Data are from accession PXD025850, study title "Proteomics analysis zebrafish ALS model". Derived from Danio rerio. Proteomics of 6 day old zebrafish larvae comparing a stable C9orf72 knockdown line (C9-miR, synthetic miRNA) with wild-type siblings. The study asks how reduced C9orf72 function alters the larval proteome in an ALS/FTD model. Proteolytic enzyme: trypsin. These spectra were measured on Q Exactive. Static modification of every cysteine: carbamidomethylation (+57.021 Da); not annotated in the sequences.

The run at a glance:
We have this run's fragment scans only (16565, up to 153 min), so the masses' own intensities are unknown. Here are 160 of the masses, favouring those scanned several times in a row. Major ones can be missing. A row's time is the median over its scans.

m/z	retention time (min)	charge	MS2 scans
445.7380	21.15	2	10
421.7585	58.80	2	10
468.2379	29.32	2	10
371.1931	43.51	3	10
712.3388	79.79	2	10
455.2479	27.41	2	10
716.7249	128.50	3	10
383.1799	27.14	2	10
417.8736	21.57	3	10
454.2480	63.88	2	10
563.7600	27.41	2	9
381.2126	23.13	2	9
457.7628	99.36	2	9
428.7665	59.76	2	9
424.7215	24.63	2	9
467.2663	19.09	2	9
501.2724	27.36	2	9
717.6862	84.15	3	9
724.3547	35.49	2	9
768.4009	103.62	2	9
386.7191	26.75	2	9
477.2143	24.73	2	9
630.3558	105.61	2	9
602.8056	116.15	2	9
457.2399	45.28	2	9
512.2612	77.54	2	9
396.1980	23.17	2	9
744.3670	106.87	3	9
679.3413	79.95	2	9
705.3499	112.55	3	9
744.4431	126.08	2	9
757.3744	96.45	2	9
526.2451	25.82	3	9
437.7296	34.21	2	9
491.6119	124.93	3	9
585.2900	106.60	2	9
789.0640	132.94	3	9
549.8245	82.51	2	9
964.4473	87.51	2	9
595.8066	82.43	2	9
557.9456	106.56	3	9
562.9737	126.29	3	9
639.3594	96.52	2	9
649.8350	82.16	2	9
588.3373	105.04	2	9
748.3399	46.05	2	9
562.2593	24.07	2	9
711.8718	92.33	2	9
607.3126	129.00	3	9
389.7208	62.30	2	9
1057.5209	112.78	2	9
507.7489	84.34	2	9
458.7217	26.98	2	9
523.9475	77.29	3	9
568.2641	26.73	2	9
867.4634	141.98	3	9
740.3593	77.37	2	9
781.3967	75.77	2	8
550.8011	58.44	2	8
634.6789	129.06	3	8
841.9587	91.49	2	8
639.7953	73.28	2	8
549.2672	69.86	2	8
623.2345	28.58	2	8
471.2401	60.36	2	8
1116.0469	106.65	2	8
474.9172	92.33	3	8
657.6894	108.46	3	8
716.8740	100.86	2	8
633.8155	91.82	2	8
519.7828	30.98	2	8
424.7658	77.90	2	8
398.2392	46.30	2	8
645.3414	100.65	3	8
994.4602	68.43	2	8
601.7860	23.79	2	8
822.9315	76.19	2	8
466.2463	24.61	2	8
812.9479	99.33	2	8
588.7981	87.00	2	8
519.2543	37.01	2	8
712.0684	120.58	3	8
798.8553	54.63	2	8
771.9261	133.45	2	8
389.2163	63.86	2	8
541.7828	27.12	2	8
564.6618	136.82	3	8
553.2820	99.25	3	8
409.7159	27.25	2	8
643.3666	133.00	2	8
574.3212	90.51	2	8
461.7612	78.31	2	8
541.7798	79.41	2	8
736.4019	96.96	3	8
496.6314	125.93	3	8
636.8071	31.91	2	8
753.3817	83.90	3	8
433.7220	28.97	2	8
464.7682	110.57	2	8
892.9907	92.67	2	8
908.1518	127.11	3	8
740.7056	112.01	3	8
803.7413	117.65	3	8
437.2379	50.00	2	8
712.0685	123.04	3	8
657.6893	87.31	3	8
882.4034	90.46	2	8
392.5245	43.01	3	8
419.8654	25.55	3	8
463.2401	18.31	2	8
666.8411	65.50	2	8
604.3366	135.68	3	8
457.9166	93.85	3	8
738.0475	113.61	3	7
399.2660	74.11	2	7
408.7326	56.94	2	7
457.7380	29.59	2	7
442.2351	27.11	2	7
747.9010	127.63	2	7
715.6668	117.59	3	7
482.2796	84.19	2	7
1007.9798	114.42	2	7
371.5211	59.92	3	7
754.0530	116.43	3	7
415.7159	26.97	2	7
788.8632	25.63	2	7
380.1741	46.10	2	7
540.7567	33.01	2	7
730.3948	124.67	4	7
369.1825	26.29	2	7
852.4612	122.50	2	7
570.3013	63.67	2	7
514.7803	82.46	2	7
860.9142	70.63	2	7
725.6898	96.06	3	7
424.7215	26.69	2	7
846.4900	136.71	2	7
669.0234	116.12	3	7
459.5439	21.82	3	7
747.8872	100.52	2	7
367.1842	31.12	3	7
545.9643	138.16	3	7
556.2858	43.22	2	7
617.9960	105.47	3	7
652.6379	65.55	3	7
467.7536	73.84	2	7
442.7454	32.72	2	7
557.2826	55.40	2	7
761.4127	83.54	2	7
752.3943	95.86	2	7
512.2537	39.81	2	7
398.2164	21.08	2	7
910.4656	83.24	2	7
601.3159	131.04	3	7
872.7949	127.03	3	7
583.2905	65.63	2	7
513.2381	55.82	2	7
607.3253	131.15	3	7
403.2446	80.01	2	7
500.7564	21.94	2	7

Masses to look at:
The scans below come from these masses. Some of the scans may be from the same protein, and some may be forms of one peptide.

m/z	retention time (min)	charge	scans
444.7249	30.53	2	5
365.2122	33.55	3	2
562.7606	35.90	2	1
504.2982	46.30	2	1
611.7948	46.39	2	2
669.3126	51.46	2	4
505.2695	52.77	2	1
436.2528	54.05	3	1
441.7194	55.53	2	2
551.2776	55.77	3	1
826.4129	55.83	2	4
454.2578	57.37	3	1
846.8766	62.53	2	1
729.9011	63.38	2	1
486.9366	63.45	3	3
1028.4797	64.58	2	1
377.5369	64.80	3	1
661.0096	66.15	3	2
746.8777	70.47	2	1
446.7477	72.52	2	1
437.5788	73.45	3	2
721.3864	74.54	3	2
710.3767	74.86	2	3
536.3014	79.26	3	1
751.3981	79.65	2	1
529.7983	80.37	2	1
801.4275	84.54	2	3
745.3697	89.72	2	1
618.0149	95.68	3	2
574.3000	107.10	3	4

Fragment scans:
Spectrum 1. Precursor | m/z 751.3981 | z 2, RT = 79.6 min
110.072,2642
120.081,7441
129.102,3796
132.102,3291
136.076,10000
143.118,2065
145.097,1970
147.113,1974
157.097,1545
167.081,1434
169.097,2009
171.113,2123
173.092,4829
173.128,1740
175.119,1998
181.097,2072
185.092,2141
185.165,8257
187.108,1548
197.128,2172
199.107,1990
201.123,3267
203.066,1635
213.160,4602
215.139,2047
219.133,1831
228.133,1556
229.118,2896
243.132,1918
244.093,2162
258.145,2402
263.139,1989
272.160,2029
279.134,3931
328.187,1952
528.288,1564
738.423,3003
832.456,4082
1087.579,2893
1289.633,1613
Rank 1: VLDSPSAPVNFEVK, very likely, 90%
Source protein: Titin isoform X1 (ttn.2, A0AC58GHF7)
Fragment assignments:
120.081	imm. F
129.102	y(1)-H2O
147.113	y(1)
185.165	a(2)
213.160	b(2)
328.187	b(3)
832.456	y(7)
1087.579	y(10)
1289.633	y(12)

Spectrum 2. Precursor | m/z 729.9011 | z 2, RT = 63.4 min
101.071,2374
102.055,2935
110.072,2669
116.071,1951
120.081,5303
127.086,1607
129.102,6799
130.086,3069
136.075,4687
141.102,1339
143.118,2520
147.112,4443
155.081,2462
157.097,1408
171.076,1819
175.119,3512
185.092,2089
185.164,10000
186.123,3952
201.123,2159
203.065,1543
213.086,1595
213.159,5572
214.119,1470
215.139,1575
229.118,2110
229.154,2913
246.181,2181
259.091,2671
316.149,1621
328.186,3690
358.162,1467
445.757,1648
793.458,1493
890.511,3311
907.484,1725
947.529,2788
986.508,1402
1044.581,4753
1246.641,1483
Rank 1: VLDSPGPPAHIEVK, near certain, 99%
Source protein: Titin isoform X1 (ttn.2, A0AC58GHF7)
Fragment assignments:
102.055	imm. E
110.072	imm. H
127.086	PG-CO internal
129.102	y(1)-H2O
130.086	y(1)-NH3
147.112	y(1)
155.081	PG internal
157.097	SP-CO internal
185.092	SP internal
185.164	a(2)
201.123	LD-CO internal
203.065	DS internal
213.159	b(2)
229.118	LD internal
229.154	y(2)-NH3
246.181	y(2)
316.149	LDS internal
328.186	b(3)
445.757	y(8)++
793.458	y(7)
890.511	y(8)
947.529	y(9)
1044.581	y(10)
1246.641	y(12)

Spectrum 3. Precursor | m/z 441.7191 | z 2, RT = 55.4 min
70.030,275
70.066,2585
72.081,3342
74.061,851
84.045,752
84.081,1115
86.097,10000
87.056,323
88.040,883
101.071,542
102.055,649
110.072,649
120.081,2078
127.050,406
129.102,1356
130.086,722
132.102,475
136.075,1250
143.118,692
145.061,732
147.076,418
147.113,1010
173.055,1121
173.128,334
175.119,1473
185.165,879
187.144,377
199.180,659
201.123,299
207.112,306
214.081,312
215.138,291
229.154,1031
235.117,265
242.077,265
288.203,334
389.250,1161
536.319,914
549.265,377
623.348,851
Rank 1: DGSSFTLR, near certain, 99%
Source protein: Titin isoform X1 (ttn.2, A0AC58GHF7)
Fragment assignments:
74.061	imm. T
86.097	imm. L/I
88.040	a(1)
120.081	imm. F
145.061	a(2)
173.055	b(2)
175.119	y(1)
187.144	TL-CO internal
215.138	TL internal
242.077	b(3)-H2O
288.203	y(2)
389.250	y(3)
536.319	y(4)
623.348	y(5)

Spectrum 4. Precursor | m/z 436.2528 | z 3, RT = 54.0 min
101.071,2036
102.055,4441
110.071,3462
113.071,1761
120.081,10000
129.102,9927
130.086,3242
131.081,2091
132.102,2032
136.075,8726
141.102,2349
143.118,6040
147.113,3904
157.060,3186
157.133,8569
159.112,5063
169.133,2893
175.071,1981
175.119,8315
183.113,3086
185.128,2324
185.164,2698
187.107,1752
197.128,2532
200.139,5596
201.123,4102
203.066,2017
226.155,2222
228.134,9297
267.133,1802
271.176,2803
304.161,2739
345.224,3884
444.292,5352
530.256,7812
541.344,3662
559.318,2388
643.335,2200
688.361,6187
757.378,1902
Rank 1: SDPKPLGAPVVAR, very likely, 90%
Source protein: Titin isoform X1 (ttn.2, A0AC58GHF7)
Fragment assignments:
175.071	a(2)
175.119	y(1)
203.066	b(2)
271.176	y(5)++
345.224	y(3)
444.292	y(4)
541.344	y(5)

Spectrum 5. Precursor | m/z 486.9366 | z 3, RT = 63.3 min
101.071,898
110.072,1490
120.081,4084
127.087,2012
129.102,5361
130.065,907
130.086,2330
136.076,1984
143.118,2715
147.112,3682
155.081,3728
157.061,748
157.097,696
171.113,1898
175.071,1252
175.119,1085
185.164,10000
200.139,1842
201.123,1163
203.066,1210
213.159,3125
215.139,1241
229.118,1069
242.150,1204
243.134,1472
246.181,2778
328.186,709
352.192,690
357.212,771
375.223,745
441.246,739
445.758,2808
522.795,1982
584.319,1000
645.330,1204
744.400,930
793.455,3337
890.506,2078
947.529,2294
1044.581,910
Same neutral mass as scan 2, at another charge and at about the same time. Shared peaks include that scan's b(3), y(1), y(2), y(7), y(8), y(8)++, y(9) and y(10).
Rank 1: VLDSPGPPAHIEVK, near certain, 99%
Source protein: Titin isoform X1 (ttn.2, A0AC58GHF7)
Fragment assignments:
110.072	imm. H
127.087	PG-CO internal
129.102	y(1)-H2O
130.086	y(1)-NH3
147.112	y(1)
155.081	PG internal
175.071	DS-CO internal
185.164	a(2)
201.123	LD-CO internal
203.066	DS internal
213.159	b(2)
215.139	IE-CO internal
229.118	LD internal
243.134	IE internal
246.181	y(2)
328.186	b(3)
357.212	y(3)-H2O
375.223	y(3)
445.758	y(8)++
522.795	y(10)++
645.330	PPAHIE internal
793.455	y(7)
890.506	y(8)
947.529	y(9)
1044.581	y(10)

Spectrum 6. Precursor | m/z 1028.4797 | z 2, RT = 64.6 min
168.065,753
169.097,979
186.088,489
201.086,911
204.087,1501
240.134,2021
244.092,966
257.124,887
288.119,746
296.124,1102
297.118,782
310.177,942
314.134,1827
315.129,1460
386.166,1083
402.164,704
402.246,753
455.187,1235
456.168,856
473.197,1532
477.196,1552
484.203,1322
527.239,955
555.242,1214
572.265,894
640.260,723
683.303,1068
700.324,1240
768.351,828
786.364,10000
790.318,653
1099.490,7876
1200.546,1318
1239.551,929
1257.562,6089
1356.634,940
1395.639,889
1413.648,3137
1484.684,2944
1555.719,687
Rank 1: VSAENAAGVGTPSEPSEYYK, very likely, 90%
Source protein: Titin isoform X1 (ttn.2, A0AC58GHF7)
Fragment assignments:
169.097	b(2)-H2O
186.088	NA internal
201.086	AE internal
240.134	b(3)-H2O
244.092	EN internal
257.124	NAA internal
288.119	SAE internal
296.124	PSE-H2O internal
297.118	AEN-H2O internal
310.177	y(2)
314.134	PSE internal
315.129	AEN internal
386.166	AENA internal
477.196	PSEY internal
484.203	b(5)-NH3
555.242	b(6)-NH3
572.265	b(6)
640.260	PSEYY internal
683.303	b(8)-NH3
700.324	b(8)
768.351	y(6)-H2O
786.364	y(6)
1099.490	y(9)
1200.546	y(10)
1239.551	y(11)-H2O
1257.562	y(11)
1356.634	y(12)
1395.639	y(13)-H2O
1413.648	y(13)
1484.684	y(14)
1555.719	y(15)

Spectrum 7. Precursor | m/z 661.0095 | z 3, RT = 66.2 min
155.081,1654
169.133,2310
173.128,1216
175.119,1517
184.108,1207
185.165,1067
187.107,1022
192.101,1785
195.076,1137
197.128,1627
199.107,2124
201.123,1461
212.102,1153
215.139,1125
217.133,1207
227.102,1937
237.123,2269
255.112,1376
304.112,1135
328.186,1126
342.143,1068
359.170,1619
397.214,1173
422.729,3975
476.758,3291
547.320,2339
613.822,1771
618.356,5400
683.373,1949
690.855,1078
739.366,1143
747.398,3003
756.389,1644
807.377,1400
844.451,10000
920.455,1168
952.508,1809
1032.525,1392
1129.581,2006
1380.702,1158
Rank 1: NPFNKPGPPSTPEASAITR, near certain, 99%
Source protein: Titin isoform X1 (ttn.2, A0AC58GHF7)
Fragment assignments:
155.081	PG internal
175.119	y(1)
184.108	a(2)
195.076	b(2)-NH3
197.128	IT-H2O internal
199.107	TP internal
212.102	b(2)
215.139	IT internal
227.102	PE internal
342.143	b(3)-NH3
359.170	b(3)
422.729	y(8)++
547.320	y(5)
613.822	y(12)++
618.356	y(6)
690.855	y(14)++
747.398	y(7)
844.451	y(8)
1032.525	y(10)
1129.581	y(11)
1380.702	y(14)

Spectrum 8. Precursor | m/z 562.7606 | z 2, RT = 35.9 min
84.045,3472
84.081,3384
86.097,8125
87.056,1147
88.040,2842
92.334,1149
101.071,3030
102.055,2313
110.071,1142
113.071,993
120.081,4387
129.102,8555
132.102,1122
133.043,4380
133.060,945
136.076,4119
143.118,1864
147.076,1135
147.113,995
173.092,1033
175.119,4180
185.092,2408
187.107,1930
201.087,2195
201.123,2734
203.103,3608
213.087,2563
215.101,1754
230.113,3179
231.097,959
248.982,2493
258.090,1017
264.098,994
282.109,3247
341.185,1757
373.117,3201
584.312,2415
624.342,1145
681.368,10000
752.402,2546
Rank 1: DPCAPPSQPR, near certain, 99%
Source protein: Titin isoform X1 (ttn.2, A0AC58GHF7)
Fragment assignments:
84.045	imm. Q-NH3
88.040	a(1)
101.071	imm. Q
133.043	imm. C(cam)
175.119	y(1)
185.092	a(2)
213.087	b(2)
341.185	y(6)++
373.117	b(3)
584.312	y(5)
681.368	y(6)
752.402	y(7)

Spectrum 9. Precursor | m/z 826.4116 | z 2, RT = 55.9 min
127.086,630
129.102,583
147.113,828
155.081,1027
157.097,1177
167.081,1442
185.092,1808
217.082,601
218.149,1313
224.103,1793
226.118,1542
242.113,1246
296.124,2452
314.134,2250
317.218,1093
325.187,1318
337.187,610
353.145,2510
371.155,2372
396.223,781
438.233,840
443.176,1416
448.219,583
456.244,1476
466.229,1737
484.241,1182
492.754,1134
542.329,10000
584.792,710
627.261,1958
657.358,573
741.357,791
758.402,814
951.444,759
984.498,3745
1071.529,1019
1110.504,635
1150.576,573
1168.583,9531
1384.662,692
Rank 1: IGPSEPSPETDPQVAK, near certain, 99%
Source protein: Titin isoform X1 (ttn.2, A0AC58GHF7)
Fragment assignments:
127.086	GP-CO internal
129.102	y(1)-H2O
147.113	y(1)
155.081	GP internal
157.097	PS-CO internal
167.081	PS-H2O internal
185.092	PS internal
217.082	SE internal
218.149	y(2)
224.103	GPS-H2O internal
226.118	PQ internal
242.113	GPS internal
296.124	PSE-H2O internal
314.134	PSE internal
317.218	y(3)
325.187	PQV internal
337.187	b(4)-H2O
371.155	GPSE internal
396.223	PQVA internal
443.176	PETD internal
456.244	a(5)
466.229	b(5)-H2O
484.241	b(5)
492.754	y(9)++
542.329	y(5)
584.792	y(11)++
627.261	PSPETD internal
657.358	y(6)
741.357	y(14)++
758.402	y(7)
984.498	y(9)
1071.529	y(10)
1150.576	y(11)-H2O
1168.583	y(11)
1384.662	y(13)

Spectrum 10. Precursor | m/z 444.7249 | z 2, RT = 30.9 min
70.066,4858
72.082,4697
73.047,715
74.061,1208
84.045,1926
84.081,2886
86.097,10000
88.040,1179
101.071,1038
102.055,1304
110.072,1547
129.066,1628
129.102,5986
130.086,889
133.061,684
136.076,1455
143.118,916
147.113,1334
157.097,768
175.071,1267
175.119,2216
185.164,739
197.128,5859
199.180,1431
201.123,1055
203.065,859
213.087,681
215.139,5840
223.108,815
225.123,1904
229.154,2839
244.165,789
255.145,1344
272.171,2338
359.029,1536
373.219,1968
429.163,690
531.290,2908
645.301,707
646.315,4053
Rank 1: EIDSATPR, very likely, 90%
Source protein: Titin isoform X1 (ttn.2, A0AC58GHF7)
Fragment assignments:
70.066	imm. P
74.061	imm. T
84.045	imm. E-H2O
86.097	imm. L/I
88.040	imm. D
102.055	a(1)
175.071	DS-CO internal
175.119	y(1)
203.065	DS internal
215.139	a(2)
225.123	b(2)-H2O
255.145	y(2)-NH3
272.171	y(2)
373.219	y(3)
531.290	y(5)
646.315	y(6)

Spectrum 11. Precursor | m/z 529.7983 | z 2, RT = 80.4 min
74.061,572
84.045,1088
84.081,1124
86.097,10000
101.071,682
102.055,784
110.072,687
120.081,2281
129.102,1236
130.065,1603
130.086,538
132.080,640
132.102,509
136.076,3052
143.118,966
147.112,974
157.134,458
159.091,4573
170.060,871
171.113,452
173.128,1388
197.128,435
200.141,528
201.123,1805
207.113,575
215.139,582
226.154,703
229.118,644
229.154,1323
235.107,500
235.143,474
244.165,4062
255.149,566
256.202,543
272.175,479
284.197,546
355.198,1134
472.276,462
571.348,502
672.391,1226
Rank 1: LSWTVVEPK, near certain, 99%
Source protein: Titin isoform X1 (ttn.2, A0AC58GHF7)
Fragment assignments:
74.061	imm. T
84.045	imm. E-H2O
84.081	imm. K-NH3
86.097	imm. L/I
102.055	imm. E
129.102	y(1)-H2O
130.086	y(1)-NH3
147.112	y(1)
159.091	imm. W
173.128	a(2)
201.123	b(2)
226.154	y(2)-H2O
229.118	VE internal
244.165	y(2)
355.198	y(3)-H2O
472.276	y(4)
571.348	y(5)
672.391	y(6)

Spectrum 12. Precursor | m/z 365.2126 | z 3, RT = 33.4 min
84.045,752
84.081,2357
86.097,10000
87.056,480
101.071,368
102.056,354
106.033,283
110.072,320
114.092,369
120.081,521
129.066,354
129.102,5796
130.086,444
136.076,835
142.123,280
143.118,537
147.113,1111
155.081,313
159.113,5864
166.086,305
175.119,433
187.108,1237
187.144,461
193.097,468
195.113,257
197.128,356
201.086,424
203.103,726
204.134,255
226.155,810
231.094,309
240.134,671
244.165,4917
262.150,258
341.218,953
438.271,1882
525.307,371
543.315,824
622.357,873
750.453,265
Rank 1: ITEKPSPPPK, near certain, 99%
Source protein: Titin isoform X1 (ttn.2, A0AC58GHF7)
Fragment assignments:
84.045	imm. E-H2O
84.081	imm. K-NH3
86.097	imm. L/I
102.056	imm. E
129.102	y(1)-H2O
130.086	y(1)-NH3
147.113	y(1)
187.144	a(2)
195.113	PP internal
197.128	b(2)-H2O
226.155	y(2)-H2O
244.165	y(2)
341.218	y(3)
438.271	y(4)
525.307	y(5)
622.357	y(6)
750.453	y(7)

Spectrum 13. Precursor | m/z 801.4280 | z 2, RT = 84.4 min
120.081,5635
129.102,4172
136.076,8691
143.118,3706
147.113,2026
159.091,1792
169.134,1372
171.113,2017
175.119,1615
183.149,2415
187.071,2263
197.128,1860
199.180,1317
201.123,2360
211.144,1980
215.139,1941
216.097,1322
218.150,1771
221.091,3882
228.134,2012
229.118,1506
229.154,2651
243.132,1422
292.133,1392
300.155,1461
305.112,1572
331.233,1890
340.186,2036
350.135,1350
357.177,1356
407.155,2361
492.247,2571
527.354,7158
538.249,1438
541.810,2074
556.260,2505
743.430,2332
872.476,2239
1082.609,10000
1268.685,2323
Rank 1: YGIGEPLESEPVLAK, near certain, 99%
Source protein: Titin isoform X1 (ttn.2, A0AC58GHF7)
Fragment assignments:
129.102	y(1)-H2O
136.076	imm. Y
143.118	GI-CO internal
147.113	y(1)
169.134	PV-CO internal
171.113	GI internal
183.149	PL-CO internal
187.071	GE internal
197.128	PV internal
201.123	y(2)-NH3
211.144	PL internal
215.139	LE-CO internal
218.150	y(2)
221.091	b(2)
228.134	GIG internal
243.132	LE internal
300.155	IGE internal
331.233	y(3)
340.186	EPL internal
357.177	GIGE internal
527.354	y(5)
541.810	y(10)++
556.260	PLESE internal
743.430	y(7)
872.476	y(8)
1082.609	y(10)
1268.685	y(12)

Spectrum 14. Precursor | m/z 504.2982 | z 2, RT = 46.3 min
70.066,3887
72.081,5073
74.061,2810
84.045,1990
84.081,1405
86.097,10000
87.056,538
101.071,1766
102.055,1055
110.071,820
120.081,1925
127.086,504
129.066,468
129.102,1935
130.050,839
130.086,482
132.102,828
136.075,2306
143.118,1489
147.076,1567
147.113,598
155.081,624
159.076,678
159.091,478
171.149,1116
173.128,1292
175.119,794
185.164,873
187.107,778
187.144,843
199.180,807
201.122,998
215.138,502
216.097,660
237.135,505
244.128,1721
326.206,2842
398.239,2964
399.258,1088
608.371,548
Rank 1: ISQAPLPPGK, very likely, 90%
Source protein: Titin isoform X1 (ttn.2, A0AC58GHF7)
Fragment assignments:
70.066	imm. P
84.045	imm. Q-NH3
84.081	imm. K-NH3
86.097	imm. L/I
101.071	imm. Q
129.102	y(1)-H2O
130.086	y(1)-NH3
147.113	y(1)
173.128	a(2)
187.107	y(2)-NH3
201.122	b(2)
398.239	y(4)
608.371	y(6)

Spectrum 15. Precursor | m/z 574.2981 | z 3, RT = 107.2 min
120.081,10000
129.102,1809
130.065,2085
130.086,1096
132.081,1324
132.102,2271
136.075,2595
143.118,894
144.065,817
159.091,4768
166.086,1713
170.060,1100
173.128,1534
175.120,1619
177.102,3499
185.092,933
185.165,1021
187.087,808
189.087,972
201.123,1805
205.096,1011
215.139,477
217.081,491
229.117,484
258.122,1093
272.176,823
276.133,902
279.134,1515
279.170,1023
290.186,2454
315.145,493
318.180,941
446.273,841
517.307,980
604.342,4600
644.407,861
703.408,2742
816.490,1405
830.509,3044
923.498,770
Rank 1: DTTTTAWQIVSATVAR, very likely, 85%
Source protein: Titin isoform X1 (ttn.2, A0AC58GHF7)
Fragment assignments:
159.091	imm. W
175.120	y(1)
189.087	a(2)
217.081	b(2)
446.273	y(4)
517.307	y(5)
604.342	y(6)
703.408	y(7)
816.490	y(8)

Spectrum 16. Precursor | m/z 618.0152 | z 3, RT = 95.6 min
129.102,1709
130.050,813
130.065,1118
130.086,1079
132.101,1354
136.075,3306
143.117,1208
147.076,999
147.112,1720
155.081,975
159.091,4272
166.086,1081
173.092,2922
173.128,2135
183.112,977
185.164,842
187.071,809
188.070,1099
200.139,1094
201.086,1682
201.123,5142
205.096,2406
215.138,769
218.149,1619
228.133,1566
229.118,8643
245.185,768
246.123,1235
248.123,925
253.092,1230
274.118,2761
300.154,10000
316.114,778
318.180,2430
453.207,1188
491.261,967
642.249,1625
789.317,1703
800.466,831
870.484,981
Rank 1: IDAEISGRPIPVISWAK, very likely, 90%
Source protein: Titin isoform X1 (ttn.2, A0AC58GHF7)
Fragment assignments:
129.102	y(1)-H2O
130.086	y(1)-NH3
147.112	y(1)
159.091	imm. W
173.092	AE-CO internal
187.071	DA internal
200.139	y(2)-H2O
201.086	AE internal
201.123	a(2)
218.149	y(2)
229.118	b(2)
246.123	SW-CO internal
274.118	SW internal
300.154	b(3)
316.114	DAE internal
491.261	y(4)
800.466	y(7)

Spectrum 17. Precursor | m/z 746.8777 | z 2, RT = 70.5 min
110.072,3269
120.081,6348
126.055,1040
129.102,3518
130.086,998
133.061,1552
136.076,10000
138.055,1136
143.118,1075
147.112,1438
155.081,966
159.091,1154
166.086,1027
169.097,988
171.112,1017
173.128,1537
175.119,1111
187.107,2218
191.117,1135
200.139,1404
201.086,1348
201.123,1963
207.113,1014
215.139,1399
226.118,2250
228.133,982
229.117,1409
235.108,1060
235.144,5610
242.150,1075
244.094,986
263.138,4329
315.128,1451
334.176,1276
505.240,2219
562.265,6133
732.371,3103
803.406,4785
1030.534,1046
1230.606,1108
Rank 1: VYAENIAGIGPCTK, near certain, 99%
Source protein: Titin isoform X1 (ttn.2, A0AC58GHF7)
Fragment assignments:
129.102	y(1)-H2O
130.086	y(1)-NH3
136.076	imm. Y
143.118	GI-CO internal
147.112	y(1)
155.081	GP internal
171.112	GI internal
200.139	NI-CO internal
201.086	AE internal
207.113	YA-CO internal
228.133	NI internal
235.108	YA internal
235.144	a(2)
242.150	IAG internal
244.094	EN internal
263.138	b(2)
315.128	AEN internal
334.176	b(3)
505.240	y(4)
562.265	y(5)
732.371	y(7)
803.406	y(8)
1030.534	y(10)
1230.606	y(12)

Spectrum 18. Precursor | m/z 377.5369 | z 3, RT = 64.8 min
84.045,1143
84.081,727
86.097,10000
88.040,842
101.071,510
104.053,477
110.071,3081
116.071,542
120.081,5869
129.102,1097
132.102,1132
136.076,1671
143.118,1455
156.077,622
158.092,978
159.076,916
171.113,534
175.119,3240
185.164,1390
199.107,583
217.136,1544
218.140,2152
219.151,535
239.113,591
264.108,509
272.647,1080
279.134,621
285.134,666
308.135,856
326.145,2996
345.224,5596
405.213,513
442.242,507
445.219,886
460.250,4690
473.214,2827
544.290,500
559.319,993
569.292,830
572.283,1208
Rank 1: STHFVVDGLR, near certain, 99%
Source protein: Titin isoform X1 (ttn.2, A0AC58GHF7)
Fragment assignments:
86.097	imm. L/I
88.040	imm. D
110.071	imm. H
120.081	imm. F
143.118	GL-CO internal
158.092	y(1)-NH3
171.113	GL internal
175.119	y(1)
239.113	TH internal
285.134	HF internal
308.135	b(3)-H2O
326.145	b(3)
345.224	y(3)
442.242	y(4)-H2O
445.219	a(4)
460.250	y(4)
473.214	b(4)
544.290	a(5)
559.319	y(5)
572.283	b(5)

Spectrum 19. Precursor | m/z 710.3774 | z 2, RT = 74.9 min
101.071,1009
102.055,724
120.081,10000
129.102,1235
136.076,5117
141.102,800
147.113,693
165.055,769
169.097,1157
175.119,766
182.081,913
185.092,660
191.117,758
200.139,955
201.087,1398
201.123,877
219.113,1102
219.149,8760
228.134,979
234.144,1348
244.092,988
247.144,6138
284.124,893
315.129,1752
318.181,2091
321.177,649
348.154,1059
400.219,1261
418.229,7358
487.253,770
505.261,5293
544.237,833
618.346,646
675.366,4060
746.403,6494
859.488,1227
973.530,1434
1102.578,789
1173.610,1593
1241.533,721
Rank 1: VFAENIAGISPSSK, near certain, 99%
Source protein: Titin isoform X1 (ttn.2, A0AC58GHF7)
Fragment assignments:
102.055	imm. E
120.081	imm. F
129.102	y(1)-H2O
147.113	y(1)
185.092	SP internal
191.117	FA-CO internal
200.139	NI-CO internal
201.087	AE internal
201.123	IS internal
219.113	FA internal
219.149	a(2)
228.134	NI internal
234.144	y(2)
244.092	EN internal
247.144	b(2)
315.129	AEN internal
318.181	b(3)
321.177	y(3)
348.154	FAE internal
400.219	y(4)-H2O
418.229	y(4)
487.253	y(5)-H2O
505.261	y(5)
544.237	b(5)-NH3
618.346	y(6)
675.366	y(7)
746.403	y(8)
859.488	y(9)
973.530	y(10)
1102.578	y(11)
1173.610	y(12)

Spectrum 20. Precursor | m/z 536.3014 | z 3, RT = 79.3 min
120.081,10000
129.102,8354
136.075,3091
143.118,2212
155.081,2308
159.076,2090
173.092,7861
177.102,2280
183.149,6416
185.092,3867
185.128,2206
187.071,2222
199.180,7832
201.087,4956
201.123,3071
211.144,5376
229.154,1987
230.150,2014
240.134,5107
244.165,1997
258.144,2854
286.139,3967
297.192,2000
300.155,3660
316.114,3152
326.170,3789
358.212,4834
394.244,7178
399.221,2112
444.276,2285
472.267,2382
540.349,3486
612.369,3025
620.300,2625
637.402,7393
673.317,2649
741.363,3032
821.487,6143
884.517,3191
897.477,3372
Rank 1: AEDPLFLPSPPAKPK, near certain, 99%
Source protein: Titin isoform X1 (ttn.2, A0AC58GHF7)
Fragment assignments:
120.081	imm. F
129.102	y(1)-H2O
173.092	a(2)
201.087	b(2)
244.165	y(2)
297.192	PAK internal
316.114	b(3)
326.170	DPL internal
358.212	PLF internal
394.244	PPAK internal
540.349	y(5)
637.402	y(6)
673.317	b(6)
821.487	y(8)

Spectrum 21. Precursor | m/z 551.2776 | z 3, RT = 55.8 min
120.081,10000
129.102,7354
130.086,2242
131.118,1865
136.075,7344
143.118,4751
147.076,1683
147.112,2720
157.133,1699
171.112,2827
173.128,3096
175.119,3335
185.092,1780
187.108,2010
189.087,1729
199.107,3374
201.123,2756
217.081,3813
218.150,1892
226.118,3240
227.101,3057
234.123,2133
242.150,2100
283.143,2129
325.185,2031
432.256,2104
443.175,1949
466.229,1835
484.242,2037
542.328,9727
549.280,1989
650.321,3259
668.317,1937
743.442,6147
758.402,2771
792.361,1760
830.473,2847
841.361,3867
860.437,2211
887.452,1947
The same neutral mass as scan 9, in a different charge state and at about the same time. Recurring here: scan 9's b(5), y(1), y(2), y(5) and y(7).
Rank 1: IGPSEPSPETDPQVAK, near certain, 99%
Source protein: Titin isoform X1 (ttn.2, A0AC58GHF7)
Fragment assignments:
129.102	y(1)-H2O
130.086	y(1)-NH3
143.118	a(2)
147.112	y(1)
171.112	b(2)
201.123	y(2)-NH3
218.150	y(2)
325.185	PQV internal
443.175	PETD internal
466.229	b(5)-H2O
484.242	b(5)
542.328	y(5)
668.317	b(7)
758.402	y(7)
887.452	y(8)

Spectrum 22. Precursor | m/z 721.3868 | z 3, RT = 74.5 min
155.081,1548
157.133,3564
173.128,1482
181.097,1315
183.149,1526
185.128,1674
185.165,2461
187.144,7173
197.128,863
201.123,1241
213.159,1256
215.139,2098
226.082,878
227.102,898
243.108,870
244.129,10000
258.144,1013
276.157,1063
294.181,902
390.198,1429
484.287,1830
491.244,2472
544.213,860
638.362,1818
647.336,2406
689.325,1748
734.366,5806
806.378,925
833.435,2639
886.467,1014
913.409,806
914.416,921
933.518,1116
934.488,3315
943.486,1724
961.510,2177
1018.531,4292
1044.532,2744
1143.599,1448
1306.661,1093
Rank 1: VLDRPGPPEGPLTVSGVTNEK, near certain, 99%
Source protein: Titin isoform X1 (ttn.2, A0AC58GHF7)
Fragment assignments:
155.081	PG internal
173.128	TV-CO internal
185.165	a(2)
187.144	LT-CO internal
197.128	LT-H2O internal
201.123	TV internal
213.159	b(2)
215.139	LT internal
227.102	PE internal
244.129	VSG internal
258.144	y(2)-H2O
276.157	y(2)
390.198	y(3)
484.287	b(4)
491.244	y(4)
638.362	b(6)
647.336	y(6)
734.366	y(7)
833.435	y(8)
933.518	a(9)
934.488	y(9)
961.510	b(9)
1018.531	b(10)

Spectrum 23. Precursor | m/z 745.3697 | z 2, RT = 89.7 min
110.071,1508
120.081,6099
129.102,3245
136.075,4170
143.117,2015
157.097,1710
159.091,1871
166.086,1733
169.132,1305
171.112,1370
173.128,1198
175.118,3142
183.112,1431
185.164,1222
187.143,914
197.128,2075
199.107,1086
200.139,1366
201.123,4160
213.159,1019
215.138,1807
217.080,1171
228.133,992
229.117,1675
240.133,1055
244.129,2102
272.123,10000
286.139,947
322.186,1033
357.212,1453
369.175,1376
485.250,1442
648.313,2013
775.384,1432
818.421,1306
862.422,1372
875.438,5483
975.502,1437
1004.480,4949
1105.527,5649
Rank 1: VGDLTEGGIYYFR, near certain, 99%
Source protein: Titin isoform X1 (ttn.2, A0AC58GHF7)
Fragment assignments:
120.081	imm. F
129.102	a(2)
136.075	imm. Y
143.117	GI-CO internal
157.097	b(2)
171.112	GI internal
175.118	y(1)
187.143	LT-CO internal
197.128	LT-H2O internal
201.123	DL-CO internal
215.138	LT internal
228.133	GGI internal
229.117	DL internal
244.129	a(3)
272.123	b(3)
286.139	GDL internal
322.186	y(2)
485.250	y(3)
648.313	y(4)
818.421	y(6)
875.438	y(7)
1004.480	y(8)
1105.527	y(9)

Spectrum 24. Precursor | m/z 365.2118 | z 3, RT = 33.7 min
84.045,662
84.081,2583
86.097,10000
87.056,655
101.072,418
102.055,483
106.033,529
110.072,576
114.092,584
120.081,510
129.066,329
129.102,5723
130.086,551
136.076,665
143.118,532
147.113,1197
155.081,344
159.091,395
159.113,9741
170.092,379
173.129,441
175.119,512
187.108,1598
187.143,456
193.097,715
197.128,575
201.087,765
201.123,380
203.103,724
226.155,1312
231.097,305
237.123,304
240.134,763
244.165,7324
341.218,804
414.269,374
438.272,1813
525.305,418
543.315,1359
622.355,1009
The same precursor as scan 12 and at about the same time. The peaks in common include that scan's y(1), y(2), y(3), y(4), y(5) and y(6).
Rank 1: ITEKPSPPPK, near certain, 99%
Source protein: Titin isoform X1 (ttn.2, A0AC58GHF7)
Fragment assignments:
84.045	imm. E-H2O
84.081	imm. K-NH3
86.097	imm. L/I
102.055	imm. E
129.102	y(1)-H2O
130.086	y(1)-NH3
147.113	y(1)
187.143	a(2)
197.128	b(2)-H2O
203.103	TE-CO internal
226.155	y(2)-H2O
231.097	TE internal
244.165	y(2)
341.218	y(3)
438.272	y(4)
525.305	y(5)
622.355	y(6)

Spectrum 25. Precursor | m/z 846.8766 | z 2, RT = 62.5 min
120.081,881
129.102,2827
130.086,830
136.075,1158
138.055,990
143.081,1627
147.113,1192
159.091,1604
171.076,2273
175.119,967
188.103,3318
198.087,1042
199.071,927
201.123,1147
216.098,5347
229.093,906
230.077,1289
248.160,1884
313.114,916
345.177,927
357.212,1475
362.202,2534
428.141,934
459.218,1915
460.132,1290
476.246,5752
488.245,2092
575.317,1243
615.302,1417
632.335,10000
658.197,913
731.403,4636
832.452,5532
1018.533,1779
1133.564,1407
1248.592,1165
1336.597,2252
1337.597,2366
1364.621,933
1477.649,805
Rank 1: NTNDDDWTVGVNNTK, near certain, 99%
Source protein: Titin isoform X1 (ttn.2, A0AC58GHF7)
Fragment assignments:
129.102	y(1)-H2O
130.086	y(1)-NH3
147.113	y(1)
159.091	imm. W
188.103	a(2)
198.087	b(2)-H2O
199.071	b(2)-NH3
201.123	TV internal
216.098	b(2)
229.093	NN internal
230.077	ND internal
248.160	y(2)
313.114	b(3)-NH3
345.177	y(3)-NH3
357.212	TVGV internal
362.202	y(3)
428.141	b(4)-NH3
459.218	y(4)-NH3
460.132	NDDD internal
476.246	y(4)
575.317	y(5)
615.302	y(6)-NH3
632.335	y(6)
658.197	b(6)-NH3
731.403	y(7)
832.452	y(8)
1018.533	y(9)
1133.564	y(10)
1248.592	y(11)
1477.649	y(13)

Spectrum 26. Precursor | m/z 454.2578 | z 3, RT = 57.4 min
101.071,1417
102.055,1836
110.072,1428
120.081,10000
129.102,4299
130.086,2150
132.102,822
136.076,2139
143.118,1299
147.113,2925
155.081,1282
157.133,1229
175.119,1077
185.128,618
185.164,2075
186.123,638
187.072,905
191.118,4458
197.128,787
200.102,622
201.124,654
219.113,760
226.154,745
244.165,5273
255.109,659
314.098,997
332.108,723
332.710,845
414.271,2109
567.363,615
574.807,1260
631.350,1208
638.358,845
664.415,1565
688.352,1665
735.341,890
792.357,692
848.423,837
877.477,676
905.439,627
Rank 1: VLDRPGPPDGPLK, very likely, 95%
Source protein: Titin isoform X1 (ttn.2, A0AC58GHF7)
Fragment assignments:
129.102	y(1)-H2O
130.086	y(1)-NH3
147.113	y(1)
185.164	a(2)
414.271	y(4)
574.807	y(11)++
631.350	y(12)++
638.358	b(6)
877.477	y(9)

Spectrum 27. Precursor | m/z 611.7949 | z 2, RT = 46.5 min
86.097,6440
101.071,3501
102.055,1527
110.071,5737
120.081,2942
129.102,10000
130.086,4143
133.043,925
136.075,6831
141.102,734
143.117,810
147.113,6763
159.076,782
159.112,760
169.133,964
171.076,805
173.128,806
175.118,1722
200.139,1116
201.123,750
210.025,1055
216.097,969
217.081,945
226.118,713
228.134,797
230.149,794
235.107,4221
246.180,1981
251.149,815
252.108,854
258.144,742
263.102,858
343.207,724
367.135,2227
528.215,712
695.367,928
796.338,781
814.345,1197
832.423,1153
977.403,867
Rank 1: DFQHNTAYVK, near certain, 99%
Source protein: Titin isoform X1 (ttn.2, A0AC58GHF7)
Fragment assignments:
101.071	imm. Q
110.071	imm. H
120.081	imm. F
129.102	y(1)-H2O
130.086	y(1)-NH3
136.075	imm. Y
147.113	y(1)
216.097	NT internal
235.107	a(2)
246.180	y(2)
252.108	HN internal
263.102	b(2)
528.215	b(4)
695.367	y(6)
796.338	b(7)-H2O
814.345	b(7)
832.423	y(7)
977.403	b(8)

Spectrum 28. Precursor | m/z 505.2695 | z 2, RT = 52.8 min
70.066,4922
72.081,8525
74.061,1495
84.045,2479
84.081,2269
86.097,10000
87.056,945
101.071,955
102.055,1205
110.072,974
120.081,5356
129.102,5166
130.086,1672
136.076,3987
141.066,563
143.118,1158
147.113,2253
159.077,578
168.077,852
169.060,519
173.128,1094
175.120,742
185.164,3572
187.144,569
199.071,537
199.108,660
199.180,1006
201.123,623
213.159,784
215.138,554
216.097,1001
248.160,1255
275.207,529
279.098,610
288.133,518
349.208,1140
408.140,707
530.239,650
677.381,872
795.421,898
Rank 1: QGFTNITTK, near certain, 99%
Source protein: Titin isoform X1 (ttn.2, A0AC58GHF7)
Fragment assignments:
74.061	imm. T
84.045	imm. Q-NH3
84.081	imm. K-NH3
86.097	imm. L/I
87.056	imm. N
101.071	a(1)
120.081	imm. F
129.102	y(1)-H2O
130.086	y(1)-NH3
147.113	y(1)
168.077	b(2)-H2O
169.060	b(2)-NH3
248.160	y(2)
349.208	y(3)
530.239	b(5)-H2O
677.381	y(6)

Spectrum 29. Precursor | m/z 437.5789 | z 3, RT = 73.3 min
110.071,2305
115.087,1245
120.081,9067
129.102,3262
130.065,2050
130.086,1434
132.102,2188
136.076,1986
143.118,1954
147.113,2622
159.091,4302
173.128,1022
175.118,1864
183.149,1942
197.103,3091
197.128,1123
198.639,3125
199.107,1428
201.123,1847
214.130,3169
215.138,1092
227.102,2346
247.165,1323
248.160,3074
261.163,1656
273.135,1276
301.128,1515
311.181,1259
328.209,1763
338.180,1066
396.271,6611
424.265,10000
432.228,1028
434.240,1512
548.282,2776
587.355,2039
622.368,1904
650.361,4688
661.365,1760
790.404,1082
Rank 1: GRPIPEINWTK, near certain, 99%
Source protein: Titin isoform X1 (ttn.2, A0AC58GHF7)
Fragment assignments:
129.102	y(1)-H2O
130.086	y(1)-NH3
147.113	y(1)
159.091	imm. W
197.103	b(2)-NH3
199.107	PE-CO internal
214.130	b(2)
227.102	PE internal
248.160	y(2)
261.163	b(5)++
273.135	NW-CO internal
301.128	NW internal
311.181	b(3)
396.271	a(4)
424.265	b(4)
434.240	y(3)
548.282	y(4)
622.368	a(6)
650.361	b(6)
661.365	y(5)
790.404	y(6)

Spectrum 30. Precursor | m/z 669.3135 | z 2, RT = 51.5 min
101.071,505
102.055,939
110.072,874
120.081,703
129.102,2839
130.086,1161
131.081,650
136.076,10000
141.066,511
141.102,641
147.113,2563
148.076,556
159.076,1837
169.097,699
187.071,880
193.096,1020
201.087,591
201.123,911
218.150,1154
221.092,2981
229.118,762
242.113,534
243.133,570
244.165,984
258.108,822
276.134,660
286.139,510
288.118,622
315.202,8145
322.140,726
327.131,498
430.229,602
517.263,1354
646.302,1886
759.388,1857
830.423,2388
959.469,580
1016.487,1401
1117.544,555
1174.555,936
Rank 1: YGTGEALESDPAK, near certain, 99%
Source protein: Titin isoform X1 (ttn.2, A0AC58GHF7)
Fragment assignments:
102.055	imm. E
129.102	y(1)-H2O
130.086	y(1)-NH3
131.081	GT-CO internal
136.076	imm. Y
141.066	GT-H2O internal
141.102	PA-CO internal
147.113	y(1)
159.076	GT internal
169.097	PA internal
187.071	GE internal
193.096	a(2)
201.087	EA internal
201.123	y(2)-NH3
218.150	y(2)
221.092	b(2)
243.133	LE internal
258.108	GEA internal
288.118	TGE internal
315.202	y(3)
322.140	b(3)
430.229	y(4)
517.263	y(5)
646.302	y(6)
759.388	y(7)
830.423	y(8)
959.469	y(9)
1016.487	y(10)
1117.544	y(11)
1174.555	y(12)

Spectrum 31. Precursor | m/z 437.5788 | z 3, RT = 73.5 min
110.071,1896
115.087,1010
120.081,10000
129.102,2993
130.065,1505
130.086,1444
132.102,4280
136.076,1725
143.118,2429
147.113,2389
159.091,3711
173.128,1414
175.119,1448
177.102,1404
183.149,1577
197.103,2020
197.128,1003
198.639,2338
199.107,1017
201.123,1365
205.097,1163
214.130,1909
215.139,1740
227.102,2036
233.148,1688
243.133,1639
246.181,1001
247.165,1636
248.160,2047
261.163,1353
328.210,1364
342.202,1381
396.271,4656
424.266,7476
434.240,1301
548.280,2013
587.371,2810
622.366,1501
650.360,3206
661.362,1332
The same precursor as scan 29 and at about the same time. Recurring here: that scan's b(4), b(5)++, b(6), y(1), y(2), y(3), y(4) and y(5).
Rank 1: GRPIPEINWTK, near certain, 99%
Source protein: Titin isoform X1 (ttn.2, A0AC58GHF7)
Fragment assignments:
129.102	y(1)-H2O
130.086	y(1)-NH3
147.113	y(1)
159.091	imm. W
197.103	b(2)-NH3
214.130	b(2)
248.160	y(2)
261.163	b(5)++
396.271	a(4)
424.266	b(4)
434.240	y(3)
548.280	y(4)
622.366	a(6)
650.360	b(6)
661.362	y(5)

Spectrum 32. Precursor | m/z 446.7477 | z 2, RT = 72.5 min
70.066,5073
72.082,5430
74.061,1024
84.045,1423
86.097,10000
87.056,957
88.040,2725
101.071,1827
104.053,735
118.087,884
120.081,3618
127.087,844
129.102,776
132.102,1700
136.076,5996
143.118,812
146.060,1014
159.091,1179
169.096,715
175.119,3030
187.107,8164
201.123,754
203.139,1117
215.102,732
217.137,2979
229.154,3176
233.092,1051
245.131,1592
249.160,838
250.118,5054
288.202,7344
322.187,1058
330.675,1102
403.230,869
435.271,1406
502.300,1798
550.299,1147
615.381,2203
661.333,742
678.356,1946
Rank 1: NYLVDLR, near certain, 98%
Source protein: Titin isoform X1 (ttn.2, A0AC58GHF7)
Fragment assignments:
72.082	imm. V
86.097	imm. L/I
87.056	a(1)
88.040	imm. D
136.076	imm. Y
175.119	y(1)
187.107	VD-CO internal
215.102	VD internal
250.118	a(2)
288.202	y(2)
403.230	y(3)
502.300	y(4)
615.381	y(5)

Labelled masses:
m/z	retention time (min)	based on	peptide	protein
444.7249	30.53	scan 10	EIDSATPR	ttn.2
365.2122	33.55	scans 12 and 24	ITEKPSPPPK	ttn.2
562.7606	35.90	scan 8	DPCAPPSQPR	ttn.2
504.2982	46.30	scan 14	ISQAPLPPGK	ttn.2
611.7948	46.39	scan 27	DFQHNTAYVK	ttn.2
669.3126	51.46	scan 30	YGTGEALESDPAK	ttn.2
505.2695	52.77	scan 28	QGFTNITTK	ttn.2
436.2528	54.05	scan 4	SDPKPLGAPVVAR	ttn.2
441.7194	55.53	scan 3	DGSSFTLR	ttn.2
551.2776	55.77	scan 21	IGPSEPSPETDPQVAK	ttn.2
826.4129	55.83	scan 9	IGPSEPSPETDPQVAK	ttn.2
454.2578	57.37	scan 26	VLDRPGPPDGPLK	ttn.2
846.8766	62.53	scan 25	NTNDDDWTVGVNNTK	ttn.2
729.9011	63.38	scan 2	VLDSPGPPAHIEVK	ttn.2
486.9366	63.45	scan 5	VLDSPGPPAHIEVK	ttn.2
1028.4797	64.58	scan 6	VSAENAAGVGTPSEPSEYYK	ttn.2
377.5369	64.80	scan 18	STHFVVDGLR	ttn.2
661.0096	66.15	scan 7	NPFNKPGPPSTPEASAITR	ttn.2
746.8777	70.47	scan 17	VYAENIAGIGPCTK	ttn.2
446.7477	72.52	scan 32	NYLVDLR	ttn.2
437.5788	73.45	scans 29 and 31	GRPIPEINWTK	ttn.2
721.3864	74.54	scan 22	VLDRPGPPEGPLTVSGVTNEK	ttn.2
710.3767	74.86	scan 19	VFAENIAGISPSSK	ttn.2
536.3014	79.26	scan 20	AEDPLFLPSPPAKPK	ttn.2
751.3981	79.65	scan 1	VLDSPSAPVNFEVK	ttn.2
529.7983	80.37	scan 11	LSWTVVEPK	ttn.2
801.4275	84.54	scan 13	YGIGEPLESEPVLAK	ttn.2
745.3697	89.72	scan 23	VGDLTEGGIYYFR	ttn.2
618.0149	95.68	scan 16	IDAEISGRPIPVISWAK	ttn.2
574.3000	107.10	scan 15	DTTTTAWQIVSATVAR	ttn.2

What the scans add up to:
- Scans 1, 2, 3, 4, 5, 6, 7, 8, 9, 10, 11, 12, 13, 14, 15, 16, 17, 18, 19, 20, 21, 22, 23, 24, 25, 26, 27, 28, 29, 30, 31 and 32: 28 peptides of Titin isoform X1 (ttn.2, A0AC58GHF7). These scans cover residues 22413-22433, 22748-22758, 22858-22866, 22874-22886, 23277-23290, 23445-23452, 23496-23508, 23545-23553, 23580-23613, 23674-23693, 23893-23906, 23990-23999, 24075-24087, 24226-24241, 24359-24372, 24381-24390, 24507-24523, 24661-24673, 24775-24789, 24822-24836, 24861-24876, 24898-24905, 24972-24985, 25009-25015, 25069-25078, 25127-25136 and 25178-25187 of its 31820 residues.